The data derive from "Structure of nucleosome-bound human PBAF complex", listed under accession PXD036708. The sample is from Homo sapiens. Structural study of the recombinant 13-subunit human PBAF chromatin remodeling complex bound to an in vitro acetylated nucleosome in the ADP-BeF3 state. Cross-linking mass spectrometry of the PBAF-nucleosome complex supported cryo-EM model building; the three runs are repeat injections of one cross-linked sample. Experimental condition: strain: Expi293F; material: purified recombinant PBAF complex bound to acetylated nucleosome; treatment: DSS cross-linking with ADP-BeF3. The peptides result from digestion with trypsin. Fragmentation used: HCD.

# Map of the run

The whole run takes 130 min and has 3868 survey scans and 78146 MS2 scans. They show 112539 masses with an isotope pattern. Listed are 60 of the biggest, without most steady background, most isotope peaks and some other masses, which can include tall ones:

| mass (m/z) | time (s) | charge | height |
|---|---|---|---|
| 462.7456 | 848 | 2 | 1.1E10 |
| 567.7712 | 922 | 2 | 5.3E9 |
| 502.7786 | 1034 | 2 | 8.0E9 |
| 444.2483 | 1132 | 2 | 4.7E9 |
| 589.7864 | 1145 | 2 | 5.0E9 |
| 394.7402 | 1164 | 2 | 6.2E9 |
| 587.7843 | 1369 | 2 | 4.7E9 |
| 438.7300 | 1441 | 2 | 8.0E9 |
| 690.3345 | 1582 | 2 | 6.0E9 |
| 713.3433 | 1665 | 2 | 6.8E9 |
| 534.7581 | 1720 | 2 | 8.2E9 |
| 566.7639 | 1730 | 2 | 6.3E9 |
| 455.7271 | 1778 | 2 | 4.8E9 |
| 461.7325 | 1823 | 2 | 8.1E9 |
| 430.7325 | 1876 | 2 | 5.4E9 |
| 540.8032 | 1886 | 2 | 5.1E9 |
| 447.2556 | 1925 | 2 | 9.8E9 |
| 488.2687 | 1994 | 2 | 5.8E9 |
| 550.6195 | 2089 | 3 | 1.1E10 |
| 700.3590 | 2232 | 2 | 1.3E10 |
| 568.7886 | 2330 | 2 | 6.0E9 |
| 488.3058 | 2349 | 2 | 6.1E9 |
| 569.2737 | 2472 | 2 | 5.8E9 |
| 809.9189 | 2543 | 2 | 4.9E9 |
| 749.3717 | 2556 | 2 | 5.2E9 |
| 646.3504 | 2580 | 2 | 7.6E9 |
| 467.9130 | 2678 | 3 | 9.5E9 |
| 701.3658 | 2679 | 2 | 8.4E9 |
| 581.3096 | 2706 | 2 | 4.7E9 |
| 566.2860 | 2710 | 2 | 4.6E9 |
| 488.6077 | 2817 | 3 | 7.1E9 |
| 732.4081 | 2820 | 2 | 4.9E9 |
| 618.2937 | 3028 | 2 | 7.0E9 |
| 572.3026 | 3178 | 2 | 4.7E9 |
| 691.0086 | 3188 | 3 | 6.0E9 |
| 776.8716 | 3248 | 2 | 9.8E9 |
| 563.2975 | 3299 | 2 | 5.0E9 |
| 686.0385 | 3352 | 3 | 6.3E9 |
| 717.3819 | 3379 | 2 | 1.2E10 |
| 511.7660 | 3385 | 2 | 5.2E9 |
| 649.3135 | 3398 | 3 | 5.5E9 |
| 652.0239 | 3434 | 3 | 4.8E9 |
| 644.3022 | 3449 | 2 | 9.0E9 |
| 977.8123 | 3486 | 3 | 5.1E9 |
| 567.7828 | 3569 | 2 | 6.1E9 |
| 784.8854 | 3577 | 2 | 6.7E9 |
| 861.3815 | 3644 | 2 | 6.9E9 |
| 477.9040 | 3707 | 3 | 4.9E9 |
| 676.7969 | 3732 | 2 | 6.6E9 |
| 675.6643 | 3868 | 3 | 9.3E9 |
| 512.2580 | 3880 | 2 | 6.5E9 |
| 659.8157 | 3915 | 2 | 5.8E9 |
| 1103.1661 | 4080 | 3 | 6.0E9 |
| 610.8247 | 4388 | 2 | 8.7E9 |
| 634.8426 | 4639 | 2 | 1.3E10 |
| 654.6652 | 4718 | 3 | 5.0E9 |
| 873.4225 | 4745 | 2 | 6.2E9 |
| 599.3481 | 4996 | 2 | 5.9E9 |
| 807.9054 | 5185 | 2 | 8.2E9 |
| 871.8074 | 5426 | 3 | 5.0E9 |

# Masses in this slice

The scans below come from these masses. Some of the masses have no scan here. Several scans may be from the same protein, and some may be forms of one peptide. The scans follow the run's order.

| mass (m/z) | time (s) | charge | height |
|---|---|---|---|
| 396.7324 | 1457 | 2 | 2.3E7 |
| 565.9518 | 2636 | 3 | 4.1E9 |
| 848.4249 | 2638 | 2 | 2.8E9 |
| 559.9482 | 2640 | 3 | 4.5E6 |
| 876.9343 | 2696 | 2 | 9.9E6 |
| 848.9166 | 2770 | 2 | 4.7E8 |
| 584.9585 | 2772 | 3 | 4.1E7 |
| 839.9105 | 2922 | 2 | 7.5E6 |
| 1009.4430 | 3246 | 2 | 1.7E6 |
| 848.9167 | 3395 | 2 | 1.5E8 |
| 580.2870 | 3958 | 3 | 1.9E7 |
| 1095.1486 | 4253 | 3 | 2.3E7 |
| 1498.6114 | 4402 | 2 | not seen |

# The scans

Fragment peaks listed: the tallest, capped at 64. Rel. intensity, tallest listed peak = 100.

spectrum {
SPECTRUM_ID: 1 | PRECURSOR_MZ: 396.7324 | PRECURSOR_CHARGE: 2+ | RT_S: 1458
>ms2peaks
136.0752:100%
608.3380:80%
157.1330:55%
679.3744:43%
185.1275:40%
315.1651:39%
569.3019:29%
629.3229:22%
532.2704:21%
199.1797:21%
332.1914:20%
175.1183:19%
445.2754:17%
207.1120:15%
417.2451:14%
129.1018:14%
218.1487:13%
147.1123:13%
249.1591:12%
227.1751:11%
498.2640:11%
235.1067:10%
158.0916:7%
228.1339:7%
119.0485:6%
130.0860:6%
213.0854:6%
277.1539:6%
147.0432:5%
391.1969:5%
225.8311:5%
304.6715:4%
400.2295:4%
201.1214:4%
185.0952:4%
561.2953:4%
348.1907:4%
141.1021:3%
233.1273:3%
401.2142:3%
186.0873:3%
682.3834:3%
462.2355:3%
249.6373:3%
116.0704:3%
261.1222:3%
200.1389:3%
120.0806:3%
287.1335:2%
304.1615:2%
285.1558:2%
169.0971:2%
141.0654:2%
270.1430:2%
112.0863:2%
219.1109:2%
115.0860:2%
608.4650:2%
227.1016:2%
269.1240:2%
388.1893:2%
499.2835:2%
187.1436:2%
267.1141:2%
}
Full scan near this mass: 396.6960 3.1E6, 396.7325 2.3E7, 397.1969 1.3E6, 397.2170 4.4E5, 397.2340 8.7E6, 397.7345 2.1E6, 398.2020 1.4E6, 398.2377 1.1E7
Best hit: LAYINAK
Match confidence: 0.99
Other contenders: none
Matched peaks:
y_1-H2O: 129.1018
y_1-NH3: 130.0860
immonium Y: 136.0752
y_1: 147.1123
a_2: 157.1330
int. NA-CO: 158.0916
b_2: 185.1275
int. NA: 186.0873
y_2-H2O: 200.1389
y_2-NH3: 201.1214
int. AY-CO: 207.1120
y_2: 218.1487
int. IN: 228.1339
int. AY: 235.1067
int. YI-CO: 249.1591
int. YI: 277.1539
y_5++: 304.6715
y_3-NH3: 315.1651
y_3: 332.1914
b_3: 348.1907
int. YIN: 391.1969
y_4: 445.2754
int. AYIN: 462.2355
y_5: 608.3380
b_6-NH3: 629.3229
y_6: 679.3744

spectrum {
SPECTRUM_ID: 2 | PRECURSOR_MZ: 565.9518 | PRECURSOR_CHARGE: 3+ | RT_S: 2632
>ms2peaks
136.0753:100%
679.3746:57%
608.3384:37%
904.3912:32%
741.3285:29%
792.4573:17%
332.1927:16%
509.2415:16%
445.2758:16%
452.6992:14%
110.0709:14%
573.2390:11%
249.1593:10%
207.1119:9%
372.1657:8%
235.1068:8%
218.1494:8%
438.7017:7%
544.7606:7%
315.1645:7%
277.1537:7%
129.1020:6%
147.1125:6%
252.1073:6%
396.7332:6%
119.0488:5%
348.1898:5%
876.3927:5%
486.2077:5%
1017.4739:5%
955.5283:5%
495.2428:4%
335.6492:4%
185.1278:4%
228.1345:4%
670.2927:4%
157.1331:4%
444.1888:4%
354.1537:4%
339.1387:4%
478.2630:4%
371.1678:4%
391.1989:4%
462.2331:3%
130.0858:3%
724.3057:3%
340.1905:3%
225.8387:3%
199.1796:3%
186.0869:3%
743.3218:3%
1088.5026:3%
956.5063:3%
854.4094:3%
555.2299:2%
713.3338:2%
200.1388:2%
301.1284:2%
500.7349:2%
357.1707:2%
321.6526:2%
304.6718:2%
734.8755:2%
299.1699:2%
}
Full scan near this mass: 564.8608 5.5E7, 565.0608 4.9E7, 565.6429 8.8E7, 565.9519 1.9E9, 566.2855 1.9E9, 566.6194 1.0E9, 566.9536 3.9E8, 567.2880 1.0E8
Relative to scan 1, the neutral mass is about 903.38 Da heavier. Shared peaks include that scan's y_1, y_2, y_3, y_4, y_5, y_5++ and y_6. Moved by the same mass: scan 1's b_2 to 1088.5026 (b_10 here).
Best hit: AYHNSPAYLAYINAK
Match confidence: 0.99
Other contenders: none
Matched peaks:
immonium H: 110.0709
y_1-H2O: 129.1020
y_1-NH3: 130.0858
immonium Y: 136.0753
y_1: 147.1125
int. LA-CO: 157.1331
int. LA: 185.1278
int. NA: 186.0869
y_2-H2O: 200.1388
a_2: 207.1119
y_2: 218.1494
int. IN: 228.1345
b_2: 235.1068
int. YL-CO: 249.1593
int. HN: 252.1073
int. YL: 277.1537
int. INA: 299.1699
int. YH: 301.1284
y_5++: 304.6718
y_3-NH3: 315.1645
y_3: 332.1927
b_6++: 335.6492
int. HNS: 339.1387
y_6++: 340.1905
int. AYL: 348.1898
b_3-H2O: 354.1537
b_7++: 371.1678
b_3: 372.1657
int. YIN: 391.1989
y_7++: 396.7332
b_8-NH3++: 444.1888
y_4: 445.2758
b_8++: 452.6992
int. AYIN: 462.2331
y_8++: 478.2630
b_4: 486.2077
b_9++: 509.2415
b_10++: 544.7606
b_5-H2O: 555.2299
b_5: 573.2390
y_5: 608.3384
b_6: 670.2927
y_6: 679.3746
a_7: 713.3338
b_7-NH3: 724.3057
b_7: 741.3285
y_7: 792.4573
a_8: 876.3927
b_8: 904.3912
y_8: 955.5283
b_9: 1017.4739
b_10: 1088.5026

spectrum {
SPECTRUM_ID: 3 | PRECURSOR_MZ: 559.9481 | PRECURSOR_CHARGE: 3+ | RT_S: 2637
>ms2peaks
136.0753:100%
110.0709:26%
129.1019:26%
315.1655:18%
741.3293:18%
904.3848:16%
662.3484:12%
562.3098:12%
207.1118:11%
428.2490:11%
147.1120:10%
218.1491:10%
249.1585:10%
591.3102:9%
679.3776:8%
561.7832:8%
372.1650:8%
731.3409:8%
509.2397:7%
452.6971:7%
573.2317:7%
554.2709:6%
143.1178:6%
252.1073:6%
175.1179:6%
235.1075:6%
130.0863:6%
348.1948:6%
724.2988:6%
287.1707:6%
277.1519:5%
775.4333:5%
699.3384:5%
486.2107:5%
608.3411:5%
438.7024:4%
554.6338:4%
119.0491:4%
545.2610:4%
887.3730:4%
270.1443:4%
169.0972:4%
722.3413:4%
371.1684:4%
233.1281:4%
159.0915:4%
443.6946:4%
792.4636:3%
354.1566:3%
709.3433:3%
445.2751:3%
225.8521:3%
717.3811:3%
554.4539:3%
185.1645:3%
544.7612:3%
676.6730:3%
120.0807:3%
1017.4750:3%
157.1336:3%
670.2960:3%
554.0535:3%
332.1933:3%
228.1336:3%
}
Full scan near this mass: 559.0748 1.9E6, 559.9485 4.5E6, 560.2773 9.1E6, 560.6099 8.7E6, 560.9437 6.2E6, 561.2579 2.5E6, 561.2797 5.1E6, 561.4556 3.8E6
Best hit: no peptide assigned

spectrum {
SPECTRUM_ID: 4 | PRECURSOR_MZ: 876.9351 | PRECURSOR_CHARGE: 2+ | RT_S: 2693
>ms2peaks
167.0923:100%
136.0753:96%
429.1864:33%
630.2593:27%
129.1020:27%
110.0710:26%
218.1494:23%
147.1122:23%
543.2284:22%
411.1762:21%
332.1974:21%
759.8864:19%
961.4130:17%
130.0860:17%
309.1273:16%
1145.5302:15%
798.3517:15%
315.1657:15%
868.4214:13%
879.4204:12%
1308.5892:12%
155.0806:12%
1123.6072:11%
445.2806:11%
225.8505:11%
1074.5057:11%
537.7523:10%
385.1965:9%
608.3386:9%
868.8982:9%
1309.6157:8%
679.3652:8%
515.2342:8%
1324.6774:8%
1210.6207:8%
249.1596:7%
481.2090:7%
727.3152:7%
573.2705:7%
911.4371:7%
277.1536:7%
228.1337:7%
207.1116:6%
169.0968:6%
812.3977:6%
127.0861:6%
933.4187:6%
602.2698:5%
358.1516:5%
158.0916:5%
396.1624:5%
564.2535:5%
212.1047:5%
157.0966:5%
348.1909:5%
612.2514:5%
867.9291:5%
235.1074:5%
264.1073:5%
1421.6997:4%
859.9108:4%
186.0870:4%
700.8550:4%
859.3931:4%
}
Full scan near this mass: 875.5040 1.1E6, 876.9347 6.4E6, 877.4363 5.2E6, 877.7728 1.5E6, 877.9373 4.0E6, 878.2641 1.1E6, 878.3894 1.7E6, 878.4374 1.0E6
Relative to scan 2, the neutral mass is about 57.02 Da heavier. Recurring here: that scan's b_2, y_1, y_2, y_3, y_4, y_5 and y_6. Moved by the same mass: scan 2's b_3 to 429.1864, b_4 to 543.2284, b_5 to 630.2593, b_6 to 727.3152, b_7 to 798.3517.
Best hit: AYH[+57.0215]NSPAYLAYINAK
Match confidence: 0.90
Other contenders: none
Matched peaks:
immonium H: 110.0710
y_1-H2O: 129.1020
y_1-NH3: 130.0860
immonium Y: 136.0753
y_1: 147.1122
int. NA-CO: 158.0916
int. PA: 169.0968
int. NA: 186.0870
a_2: 207.1116
y_2: 218.1494
int. IN: 228.1337
b_2: 235.1074
int. YL-CO: 249.1596
int. YL: 277.1536
int. H[+57.0215]N: 309.1273
y_3-NH3: 315.1657
y_3: 332.1974
int. AYL: 348.1909
int. YH[+57.0215]: 358.1516
int. H[+57.0215]NS: 396.1624
b_3-H2O: 411.1762
b_3: 429.1864
y_4: 445.2806
b_8++: 481.2090
a_4: 515.2342
b_9++: 537.7523
b_4: 543.2284
b_10++: 573.2705
a_5: 602.2698
y_5: 608.3386
b_5-H2O: 612.2514
b_5: 630.2593
y_6: 679.3652
b_6: 727.3152
y_13++: 759.8864
b_7: 798.3517
parent-H2O++: 867.9291
parent-NH3++: 868.4214
a_8: 933.4187
b_8: 961.4130
b_9: 1074.5057
y_10: 1123.6072
b_10: 1145.5302
b_11: 1308.5892
y_12: 1324.6774
b_12: 1421.6997

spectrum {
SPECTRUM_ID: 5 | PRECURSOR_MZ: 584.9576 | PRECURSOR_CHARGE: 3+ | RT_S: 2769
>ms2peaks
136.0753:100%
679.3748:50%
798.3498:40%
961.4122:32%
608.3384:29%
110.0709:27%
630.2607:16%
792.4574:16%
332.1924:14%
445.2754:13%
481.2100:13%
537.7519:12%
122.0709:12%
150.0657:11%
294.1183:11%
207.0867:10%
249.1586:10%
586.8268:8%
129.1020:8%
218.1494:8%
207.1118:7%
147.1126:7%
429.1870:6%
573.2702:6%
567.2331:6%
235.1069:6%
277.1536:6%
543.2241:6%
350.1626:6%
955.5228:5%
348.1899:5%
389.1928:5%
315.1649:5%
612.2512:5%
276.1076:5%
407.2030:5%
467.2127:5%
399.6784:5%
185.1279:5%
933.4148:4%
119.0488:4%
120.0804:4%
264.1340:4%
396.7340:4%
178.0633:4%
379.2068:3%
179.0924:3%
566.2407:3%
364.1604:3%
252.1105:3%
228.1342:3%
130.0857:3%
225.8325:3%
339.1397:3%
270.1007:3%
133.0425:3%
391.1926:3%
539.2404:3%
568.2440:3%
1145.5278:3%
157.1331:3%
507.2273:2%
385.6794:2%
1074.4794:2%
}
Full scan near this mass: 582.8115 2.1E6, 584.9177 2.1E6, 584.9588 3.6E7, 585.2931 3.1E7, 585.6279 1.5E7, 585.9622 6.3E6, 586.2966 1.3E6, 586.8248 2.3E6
The same neutral mass as scan 4, in a different charge state. Shared peaks include scan 4's b_10, b_10++, y_1, y_2, y_3, y_4, y_5 and y_6.
Best hit: AYH[+57.0215]NSPAYLAYINAK
Match confidence: 0.65
Other contenders: [+57.0215]-AYHNSPAYLAYINAK, probability 0.05; something unlisted, probability 0.30
Matched peaks (top candidate):
immonium H: 110.0709
y_1-H2O: 129.1020
y_1-NH3: 130.0857
immonium Y: 136.0753
y_1: 147.1126
int. LA-CO: 157.1331
int. LA: 185.1279
a_2: 207.1118
y_2: 218.1494
int. IN: 228.1342
b_2: 235.1069
int. YL-CO: 249.1586
int. YL: 277.1536
y_3-NH3: 315.1649
y_3: 332.1924
int. AYL: 348.1899
b_6++: 364.1604
y_7++: 396.7340
b_7++: 399.6784
b_3: 429.1870
y_4: 445.2754
b_8++: 481.2100
b_9++: 537.7519
b_4: 543.2241
b_10++: 573.2702
y_5: 608.3384
b_5-H2O: 612.2512
b_5: 630.2607
y_6: 679.3748
y_7: 792.4574
b_7: 798.3498
a_8: 933.4148
y_8: 955.5228
b_8: 961.4122
b_10: 1145.5278

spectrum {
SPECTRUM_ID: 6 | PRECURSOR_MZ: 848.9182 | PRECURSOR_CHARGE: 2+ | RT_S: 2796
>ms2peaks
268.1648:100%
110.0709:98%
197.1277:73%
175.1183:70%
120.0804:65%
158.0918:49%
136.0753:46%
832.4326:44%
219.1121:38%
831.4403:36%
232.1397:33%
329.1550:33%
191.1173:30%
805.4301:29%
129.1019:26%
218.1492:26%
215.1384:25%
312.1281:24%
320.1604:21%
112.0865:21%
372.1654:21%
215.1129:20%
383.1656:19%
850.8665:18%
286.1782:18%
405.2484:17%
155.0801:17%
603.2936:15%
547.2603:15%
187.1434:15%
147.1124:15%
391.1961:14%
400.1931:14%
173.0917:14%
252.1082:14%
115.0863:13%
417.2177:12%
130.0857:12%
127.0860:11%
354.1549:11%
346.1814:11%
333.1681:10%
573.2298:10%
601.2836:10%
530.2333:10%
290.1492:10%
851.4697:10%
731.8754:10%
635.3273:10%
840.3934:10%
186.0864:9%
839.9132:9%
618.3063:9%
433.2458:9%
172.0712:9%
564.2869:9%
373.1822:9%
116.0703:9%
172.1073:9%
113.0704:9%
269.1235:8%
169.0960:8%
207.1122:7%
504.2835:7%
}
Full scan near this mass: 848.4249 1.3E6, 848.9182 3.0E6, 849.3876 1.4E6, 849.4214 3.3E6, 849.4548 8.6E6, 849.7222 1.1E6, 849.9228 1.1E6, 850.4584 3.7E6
Best hit: unassigned

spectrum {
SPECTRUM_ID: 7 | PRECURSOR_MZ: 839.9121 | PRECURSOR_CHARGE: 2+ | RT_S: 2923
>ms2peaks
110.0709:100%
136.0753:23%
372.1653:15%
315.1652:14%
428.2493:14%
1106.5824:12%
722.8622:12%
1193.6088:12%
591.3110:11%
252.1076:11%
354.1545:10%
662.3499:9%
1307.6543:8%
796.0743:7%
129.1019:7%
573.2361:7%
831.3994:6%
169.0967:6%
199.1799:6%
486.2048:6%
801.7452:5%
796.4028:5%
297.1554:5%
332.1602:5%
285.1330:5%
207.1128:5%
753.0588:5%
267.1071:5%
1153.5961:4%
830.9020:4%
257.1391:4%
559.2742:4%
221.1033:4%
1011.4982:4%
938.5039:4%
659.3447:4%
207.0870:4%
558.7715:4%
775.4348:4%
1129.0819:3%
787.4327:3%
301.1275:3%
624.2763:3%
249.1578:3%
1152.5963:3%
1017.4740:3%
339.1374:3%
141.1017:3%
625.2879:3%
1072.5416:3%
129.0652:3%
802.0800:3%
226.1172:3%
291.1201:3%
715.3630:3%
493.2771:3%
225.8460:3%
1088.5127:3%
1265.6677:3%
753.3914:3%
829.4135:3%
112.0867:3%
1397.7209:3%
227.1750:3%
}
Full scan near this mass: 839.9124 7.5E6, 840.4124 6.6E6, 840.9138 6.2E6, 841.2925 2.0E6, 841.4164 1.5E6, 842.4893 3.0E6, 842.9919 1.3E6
Relative to scan 2, this peptide measures about 17.02 Da lighter. The peaks in common include that scan's b_3, b_4, b_5, b_9 and b_10. Moved by the same mass: that scan's y_3 to 315.1652, y_4 to 428.2493, y_5 to 591.3110, y_6 to 662.3499, y_7 to 775.4348.
Best hit: AYHNSPAYLAYIN[-17.0265]AK
Match confidence: 0.75
Other contenders: something unlisted, probability 0.25
Matched peaks:
immonium H: 110.0709
y_1-H2O: 129.1019
immonium Y: 136.0753
int. PA-CO: 141.1017
int. PA: 169.0967
a_2: 207.1128
int. HN: 252.1076
y_3-H2O: 297.1554
int. YH: 301.1275
y_3: 315.1652
int. PAY: 332.1602
int. HNS: 339.1374
b_3-H2O: 354.1545
b_3: 372.1653
y_4: 428.2493
b_4: 486.2048
b_5: 573.2361
y_5: 591.3110
y_6: 662.3499
y_13++: 722.8622
y_7: 775.4348
parent-H2O++: 830.9020
parent-NH3++: 831.3994
y_8: 938.5039
b_9: 1017.4740
b_10: 1088.5127
y_10: 1106.5824
y_11: 1193.6088
y_12: 1307.6543

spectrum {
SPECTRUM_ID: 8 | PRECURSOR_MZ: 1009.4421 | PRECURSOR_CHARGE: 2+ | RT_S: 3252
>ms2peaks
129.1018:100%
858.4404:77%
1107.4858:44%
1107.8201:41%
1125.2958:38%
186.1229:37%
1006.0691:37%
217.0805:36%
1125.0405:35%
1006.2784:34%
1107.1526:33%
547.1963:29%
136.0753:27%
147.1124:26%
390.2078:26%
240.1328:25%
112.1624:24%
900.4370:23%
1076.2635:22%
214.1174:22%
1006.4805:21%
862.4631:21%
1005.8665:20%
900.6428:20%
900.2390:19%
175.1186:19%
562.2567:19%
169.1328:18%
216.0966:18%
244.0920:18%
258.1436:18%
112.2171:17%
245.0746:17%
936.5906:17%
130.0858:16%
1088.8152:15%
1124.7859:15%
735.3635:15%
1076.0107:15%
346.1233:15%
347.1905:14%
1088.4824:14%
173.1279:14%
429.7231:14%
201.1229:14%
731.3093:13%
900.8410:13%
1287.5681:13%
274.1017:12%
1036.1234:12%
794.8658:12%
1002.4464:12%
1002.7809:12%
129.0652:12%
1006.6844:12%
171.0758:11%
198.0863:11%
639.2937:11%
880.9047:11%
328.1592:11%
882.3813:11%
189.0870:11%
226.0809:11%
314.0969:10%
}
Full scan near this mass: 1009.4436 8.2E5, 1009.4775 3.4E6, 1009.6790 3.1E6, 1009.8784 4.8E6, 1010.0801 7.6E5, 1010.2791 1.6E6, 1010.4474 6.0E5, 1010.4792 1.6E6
Best hit: TDEEKQEYLNEYEAEK
Match confidence: 0.85
Other contenders: something unlisted, probability 0.15
Matched peaks:
y_1-H2O: 129.1018
y_1-NH3: 130.0858
immonium Y: 136.0753
y_1: 147.1124
a_2: 189.0870
b_2: 217.0805
y_2-H2O: 258.1436
b_3: 346.1233
y_3: 347.1905
y_5: 639.2937
b_6: 731.3093
y_7: 882.3813
y_10: 1287.5681

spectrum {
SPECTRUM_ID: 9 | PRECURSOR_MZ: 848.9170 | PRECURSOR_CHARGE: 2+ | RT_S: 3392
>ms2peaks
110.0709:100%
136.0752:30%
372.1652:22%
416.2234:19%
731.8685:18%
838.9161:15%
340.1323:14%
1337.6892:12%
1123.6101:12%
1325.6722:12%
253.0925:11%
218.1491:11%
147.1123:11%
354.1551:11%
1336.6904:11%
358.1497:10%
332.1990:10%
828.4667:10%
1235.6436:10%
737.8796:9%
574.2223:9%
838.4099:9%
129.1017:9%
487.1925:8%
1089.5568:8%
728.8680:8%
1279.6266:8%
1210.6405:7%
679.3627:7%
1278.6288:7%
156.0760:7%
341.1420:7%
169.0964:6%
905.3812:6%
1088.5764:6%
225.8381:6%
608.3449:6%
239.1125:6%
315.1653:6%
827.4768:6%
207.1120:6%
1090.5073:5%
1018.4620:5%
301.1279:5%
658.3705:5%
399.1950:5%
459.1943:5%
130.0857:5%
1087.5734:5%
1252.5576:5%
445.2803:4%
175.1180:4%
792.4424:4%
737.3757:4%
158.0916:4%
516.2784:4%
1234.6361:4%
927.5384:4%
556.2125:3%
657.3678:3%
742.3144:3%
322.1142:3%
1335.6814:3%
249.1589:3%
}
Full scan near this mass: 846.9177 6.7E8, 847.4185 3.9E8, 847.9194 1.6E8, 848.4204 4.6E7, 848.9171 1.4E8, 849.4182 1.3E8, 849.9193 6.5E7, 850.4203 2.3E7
Relative to scan 2, the neutral mass is about 0.99 Da heavier. Recurring here: scan 2's b_3, y_1, y_2, y_4 and y_5. Shifted by that mass: scan 2's b_4 to 487.1925, b_5 to 574.2223, b_7 to 742.3144, b_8 to 905.3812, b_9 to 1018.4620.
Best hit: AYHN[+0.9840]SPAYLAYINAK
Match confidence: 0.99
Other contenders: none
Matched peaks:
immonium H: 110.0709
y_1-H2O: 129.1017
y_1-NH3: 130.0857
immonium Y: 136.0752
y_1: 147.1123
int. PA: 169.0964
a_2: 207.1120
y_2: 218.1491
int. HN[+0.9840]: 253.0925
int. YH: 301.1279
y_3-NH3: 315.1653
b_3-H2O: 354.1551
b_3: 372.1652
y_4: 445.2803
a_4: 459.1943
b_4: 487.1925
int. PAYLA: 516.2784
b_5-H2O: 556.2125
b_5: 574.2223
y_5: 608.3449
y_13++: 731.8685
b_7: 742.3144
b_8: 905.3812
b_9: 1018.4620
y_10: 1123.6101
y_11: 1210.6405
b_11: 1252.5576
y_12: 1325.6722

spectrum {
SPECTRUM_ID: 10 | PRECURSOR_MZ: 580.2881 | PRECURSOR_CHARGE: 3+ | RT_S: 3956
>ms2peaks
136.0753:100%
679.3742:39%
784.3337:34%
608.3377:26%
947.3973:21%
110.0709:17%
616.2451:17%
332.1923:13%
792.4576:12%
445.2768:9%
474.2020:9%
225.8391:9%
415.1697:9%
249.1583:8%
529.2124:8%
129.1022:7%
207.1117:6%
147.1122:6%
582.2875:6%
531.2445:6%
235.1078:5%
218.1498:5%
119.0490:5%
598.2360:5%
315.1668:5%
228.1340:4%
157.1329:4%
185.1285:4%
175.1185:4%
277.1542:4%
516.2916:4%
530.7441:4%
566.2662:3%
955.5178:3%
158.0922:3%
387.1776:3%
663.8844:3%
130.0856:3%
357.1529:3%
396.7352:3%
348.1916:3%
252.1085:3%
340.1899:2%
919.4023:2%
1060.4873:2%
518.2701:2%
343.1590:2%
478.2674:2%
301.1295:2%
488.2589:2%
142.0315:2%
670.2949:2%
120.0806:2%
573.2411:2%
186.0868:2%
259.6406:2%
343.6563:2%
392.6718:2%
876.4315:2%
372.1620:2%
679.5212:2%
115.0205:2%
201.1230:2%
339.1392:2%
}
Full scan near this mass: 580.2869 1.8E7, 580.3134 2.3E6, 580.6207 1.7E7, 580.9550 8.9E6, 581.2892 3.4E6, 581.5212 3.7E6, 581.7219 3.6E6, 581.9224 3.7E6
Compared with scan 4, the neutral mass is about 14.01 Da lighter. Shared peaks include scan 4's y_1, y_2, y_3, y_4, y_5 and y_6. Shifted by that mass: scan 4's b_3 to 415.1697, b_4 to 529.2124, b_5 to 616.2451, b_7 to 784.3337, b_8 to 947.3973.
Best hit: [+43.0058]-AYHNSPAYLAYINAK
Match confidence: 0.60
Other contenders: something unlisted, probability 0.40
Matched peaks:
immonium H: 110.0709
y_1-H2O: 129.1022
y_1-NH3: 130.0856
immonium Y: 136.0753
y_1: 147.1122
int. LA-CO: 157.1329
int. NA-CO: 158.0922
int. LA: 185.1285
int. NA: 186.0868
y_2-NH3: 201.1230
int. AY-CO: 207.1117
y_2: 218.1498
int. IN: 228.1340
int. AY: 235.1078
int. YL-CO: 249.1583
int. HN: 252.1085
int. YL: 277.1542
int. YH: 301.1295
y_3-NH3: 315.1668
y_3: 332.1923
int. HNS: 339.1392
y_6++: 340.1899
int. AYL: 348.1916
b_6++: 357.1529
a_3: 387.1776
b_7++: 392.6718
y_7++: 396.7352
b_3: 415.1697
y_4: 445.2768
b_8++: 474.2020
y_8++: 478.2674
b_4: 529.2124
b_9++: 530.7441
b_10++: 566.2662
b_5-H2O: 598.2360
y_5: 608.3377
b_5: 616.2451
y_6: 679.3742
b_7: 784.3337
y_7: 792.4576
a_8: 919.4023
b_8: 947.3973
y_8: 955.5178
b_9: 1060.4873

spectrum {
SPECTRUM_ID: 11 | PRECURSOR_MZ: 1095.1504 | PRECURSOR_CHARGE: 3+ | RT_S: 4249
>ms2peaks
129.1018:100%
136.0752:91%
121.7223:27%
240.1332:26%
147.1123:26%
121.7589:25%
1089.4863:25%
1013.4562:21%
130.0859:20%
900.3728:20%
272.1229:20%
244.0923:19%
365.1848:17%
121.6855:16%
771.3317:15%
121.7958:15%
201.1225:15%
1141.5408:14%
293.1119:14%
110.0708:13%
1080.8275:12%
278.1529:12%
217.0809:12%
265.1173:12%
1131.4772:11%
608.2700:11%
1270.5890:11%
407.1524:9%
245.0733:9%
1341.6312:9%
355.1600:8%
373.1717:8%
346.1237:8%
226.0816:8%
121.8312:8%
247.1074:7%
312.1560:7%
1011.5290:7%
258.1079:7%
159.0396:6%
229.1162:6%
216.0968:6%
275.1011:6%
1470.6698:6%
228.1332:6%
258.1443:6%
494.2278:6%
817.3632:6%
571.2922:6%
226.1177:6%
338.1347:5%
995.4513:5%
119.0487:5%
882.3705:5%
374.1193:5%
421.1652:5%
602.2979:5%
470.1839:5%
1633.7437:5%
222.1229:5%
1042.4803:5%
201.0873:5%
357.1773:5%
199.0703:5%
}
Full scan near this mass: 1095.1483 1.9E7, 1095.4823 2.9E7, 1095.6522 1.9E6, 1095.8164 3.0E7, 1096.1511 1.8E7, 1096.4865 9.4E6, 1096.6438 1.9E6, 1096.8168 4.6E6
Best hit: [+43.0058]-DLTDEEKQEYLNEYEAEKIEYNESMK
Match confidence: 0.90
Other contenders: none
Matched peaks:
y_1-H2O: 129.1018
y_1-NH3: 130.0859
immonium Y: 136.0752
y_1: 147.1123
b_1: 159.0396
int. TD-H2O: 199.0703
int. EA: 201.0873
int. NE-CO: 216.0968
int. TD: 217.0809
int. NE-H2O: 226.0816
int. LN: 228.1332
int. EK-H2O: 240.1332
int. NE: 244.0923
int. QE: 258.1079
int. EK: 258.1443
int. EY-CO: 265.1173
b_2: 272.1229
int. EY-H2O: 275.1011
y_2: 278.1529
int. EY: 293.1119
int. TDE: 346.1237
b_3-H2O: 355.1600
int. LNE: 357.1773
y_3: 365.1848
b_3: 373.1717
int. DEE: 374.1193
int. NEY: 407.1524
b_4-H2O: 470.1839
y_4: 494.2278
y_5: 608.2700
y_6: 771.3317
y_13++: 817.3632
y_7-H2O: 882.3705
y_7: 900.3728
y_16++: 995.4513
y_8: 1013.4562
parent-NH3+++: 1089.4863
b_9: 1131.4772
y_9: 1141.5408
y_10: 1270.5890
y_11: 1341.6312
y_12: 1470.6698
y_13: 1633.7437

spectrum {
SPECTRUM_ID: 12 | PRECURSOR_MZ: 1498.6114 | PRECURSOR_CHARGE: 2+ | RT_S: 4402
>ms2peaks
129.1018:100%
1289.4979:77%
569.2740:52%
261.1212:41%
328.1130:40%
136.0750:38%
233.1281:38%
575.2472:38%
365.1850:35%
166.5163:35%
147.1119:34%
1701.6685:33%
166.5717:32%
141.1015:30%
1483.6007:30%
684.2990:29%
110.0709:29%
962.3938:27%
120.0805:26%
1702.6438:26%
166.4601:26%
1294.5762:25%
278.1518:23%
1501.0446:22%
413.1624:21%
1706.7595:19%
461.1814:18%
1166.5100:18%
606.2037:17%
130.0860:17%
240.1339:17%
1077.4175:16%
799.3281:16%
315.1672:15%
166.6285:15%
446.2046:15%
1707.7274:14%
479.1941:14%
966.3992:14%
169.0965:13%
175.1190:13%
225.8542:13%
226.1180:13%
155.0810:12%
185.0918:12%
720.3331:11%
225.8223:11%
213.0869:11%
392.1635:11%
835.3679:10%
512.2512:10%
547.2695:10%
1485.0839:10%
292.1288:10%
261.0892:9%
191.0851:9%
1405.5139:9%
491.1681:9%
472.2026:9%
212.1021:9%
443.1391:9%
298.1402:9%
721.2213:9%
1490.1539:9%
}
Best hit: MEKGEPYMSIQPAEDPDDYDDGFSMK as its M+1 isotope
Match confidence: 0.99
Other contenders: none
Matched peaks:
immonium F: 120.0805
y_1-H2O: 129.1018
y_1-NH3: 130.0860
immonium Y: 136.0750
int. PA-CO: 141.1015
y_1: 147.1119
int. PA: 169.0965
int. DP-CO: 185.0918
int. DP: 213.0869
int. QP: 226.1180
int. PY-CO: 233.1281
b_2: 261.0892
int. PY: 261.1212
y_2: 278.1518
int. GFS: 292.1288
int. PAE: 298.1402
int. EKG: 315.1672
int. DPD: 328.1130
y_3: 365.1850
int. PYM: 392.1635
int. PAED: 413.1624
int. DPDD: 443.1391
b_4: 446.2046
int. PYMS: 479.1941
y_4: 512.2512
y_5: 569.2740
b_5: 575.2472
int. PDDYD: 606.2037
y_6: 684.2990
int. PYMSIQ: 720.3331
y_7: 799.3281
b_7: 835.3679
y_8: 962.3938
b_8: 966.3992
y_9: 1077.4175
b_10: 1166.5100
y_11: 1289.4979
b_11: 1294.5762
y_15: 1701.6685

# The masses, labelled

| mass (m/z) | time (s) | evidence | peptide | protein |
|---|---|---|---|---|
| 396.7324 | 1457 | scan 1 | LAYINAK | SMARCE1 |
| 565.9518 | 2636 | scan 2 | AYHNSPAYLAYINAK | SMARCE1 |
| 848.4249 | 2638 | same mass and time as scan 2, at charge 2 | AYHNSPAYLAYINAK | SMARCE1 |
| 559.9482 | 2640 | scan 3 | unlabelled | - |
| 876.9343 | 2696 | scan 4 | AYH[+57.0215]NSPAYLAYINAK | SMARCE1 |
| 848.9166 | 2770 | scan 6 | unlabelled | - |
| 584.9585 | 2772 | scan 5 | AYH[+57.0215]NSPAYLAYINAK (uncertain) | SMARCE1, if the peptide is right |
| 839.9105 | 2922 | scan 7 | AYHNSPAYLAYIN[-17.0265]AK (uncertain) | SMARCE1, if the peptide is right |
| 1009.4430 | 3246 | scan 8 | TDEEKQEYLNEYEAEK | SMARCE1 |
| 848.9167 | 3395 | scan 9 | AYHN[+0.9840]SPAYLAYINAK | SMARCE1 |
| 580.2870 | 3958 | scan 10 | [+43.0058]-AYHNSPAYLAYINAK (uncertain) | SMARCE1, if the peptide is right |
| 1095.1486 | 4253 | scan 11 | [+43.0058]-DLTDEEKQEYLNEYEAEKIEYNESMK | SMARCE1 |
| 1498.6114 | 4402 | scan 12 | MEKGEPYMSIQPAEDPDDYDDGFSMK as its M+1 isotope | SMARCE1 |

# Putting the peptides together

- Scans 1, 2, 4, 8, 9, 11 and 12: 5 peptides of SWI/SNF-related matrix-associated actin-dependent regulator of chromatin subfamily E member 1 (SMARCE1, Q969G3). These scans cover residues 106-146 and 164-189 of its 411 residues. Scans 5, 7 and 10 may belong here too.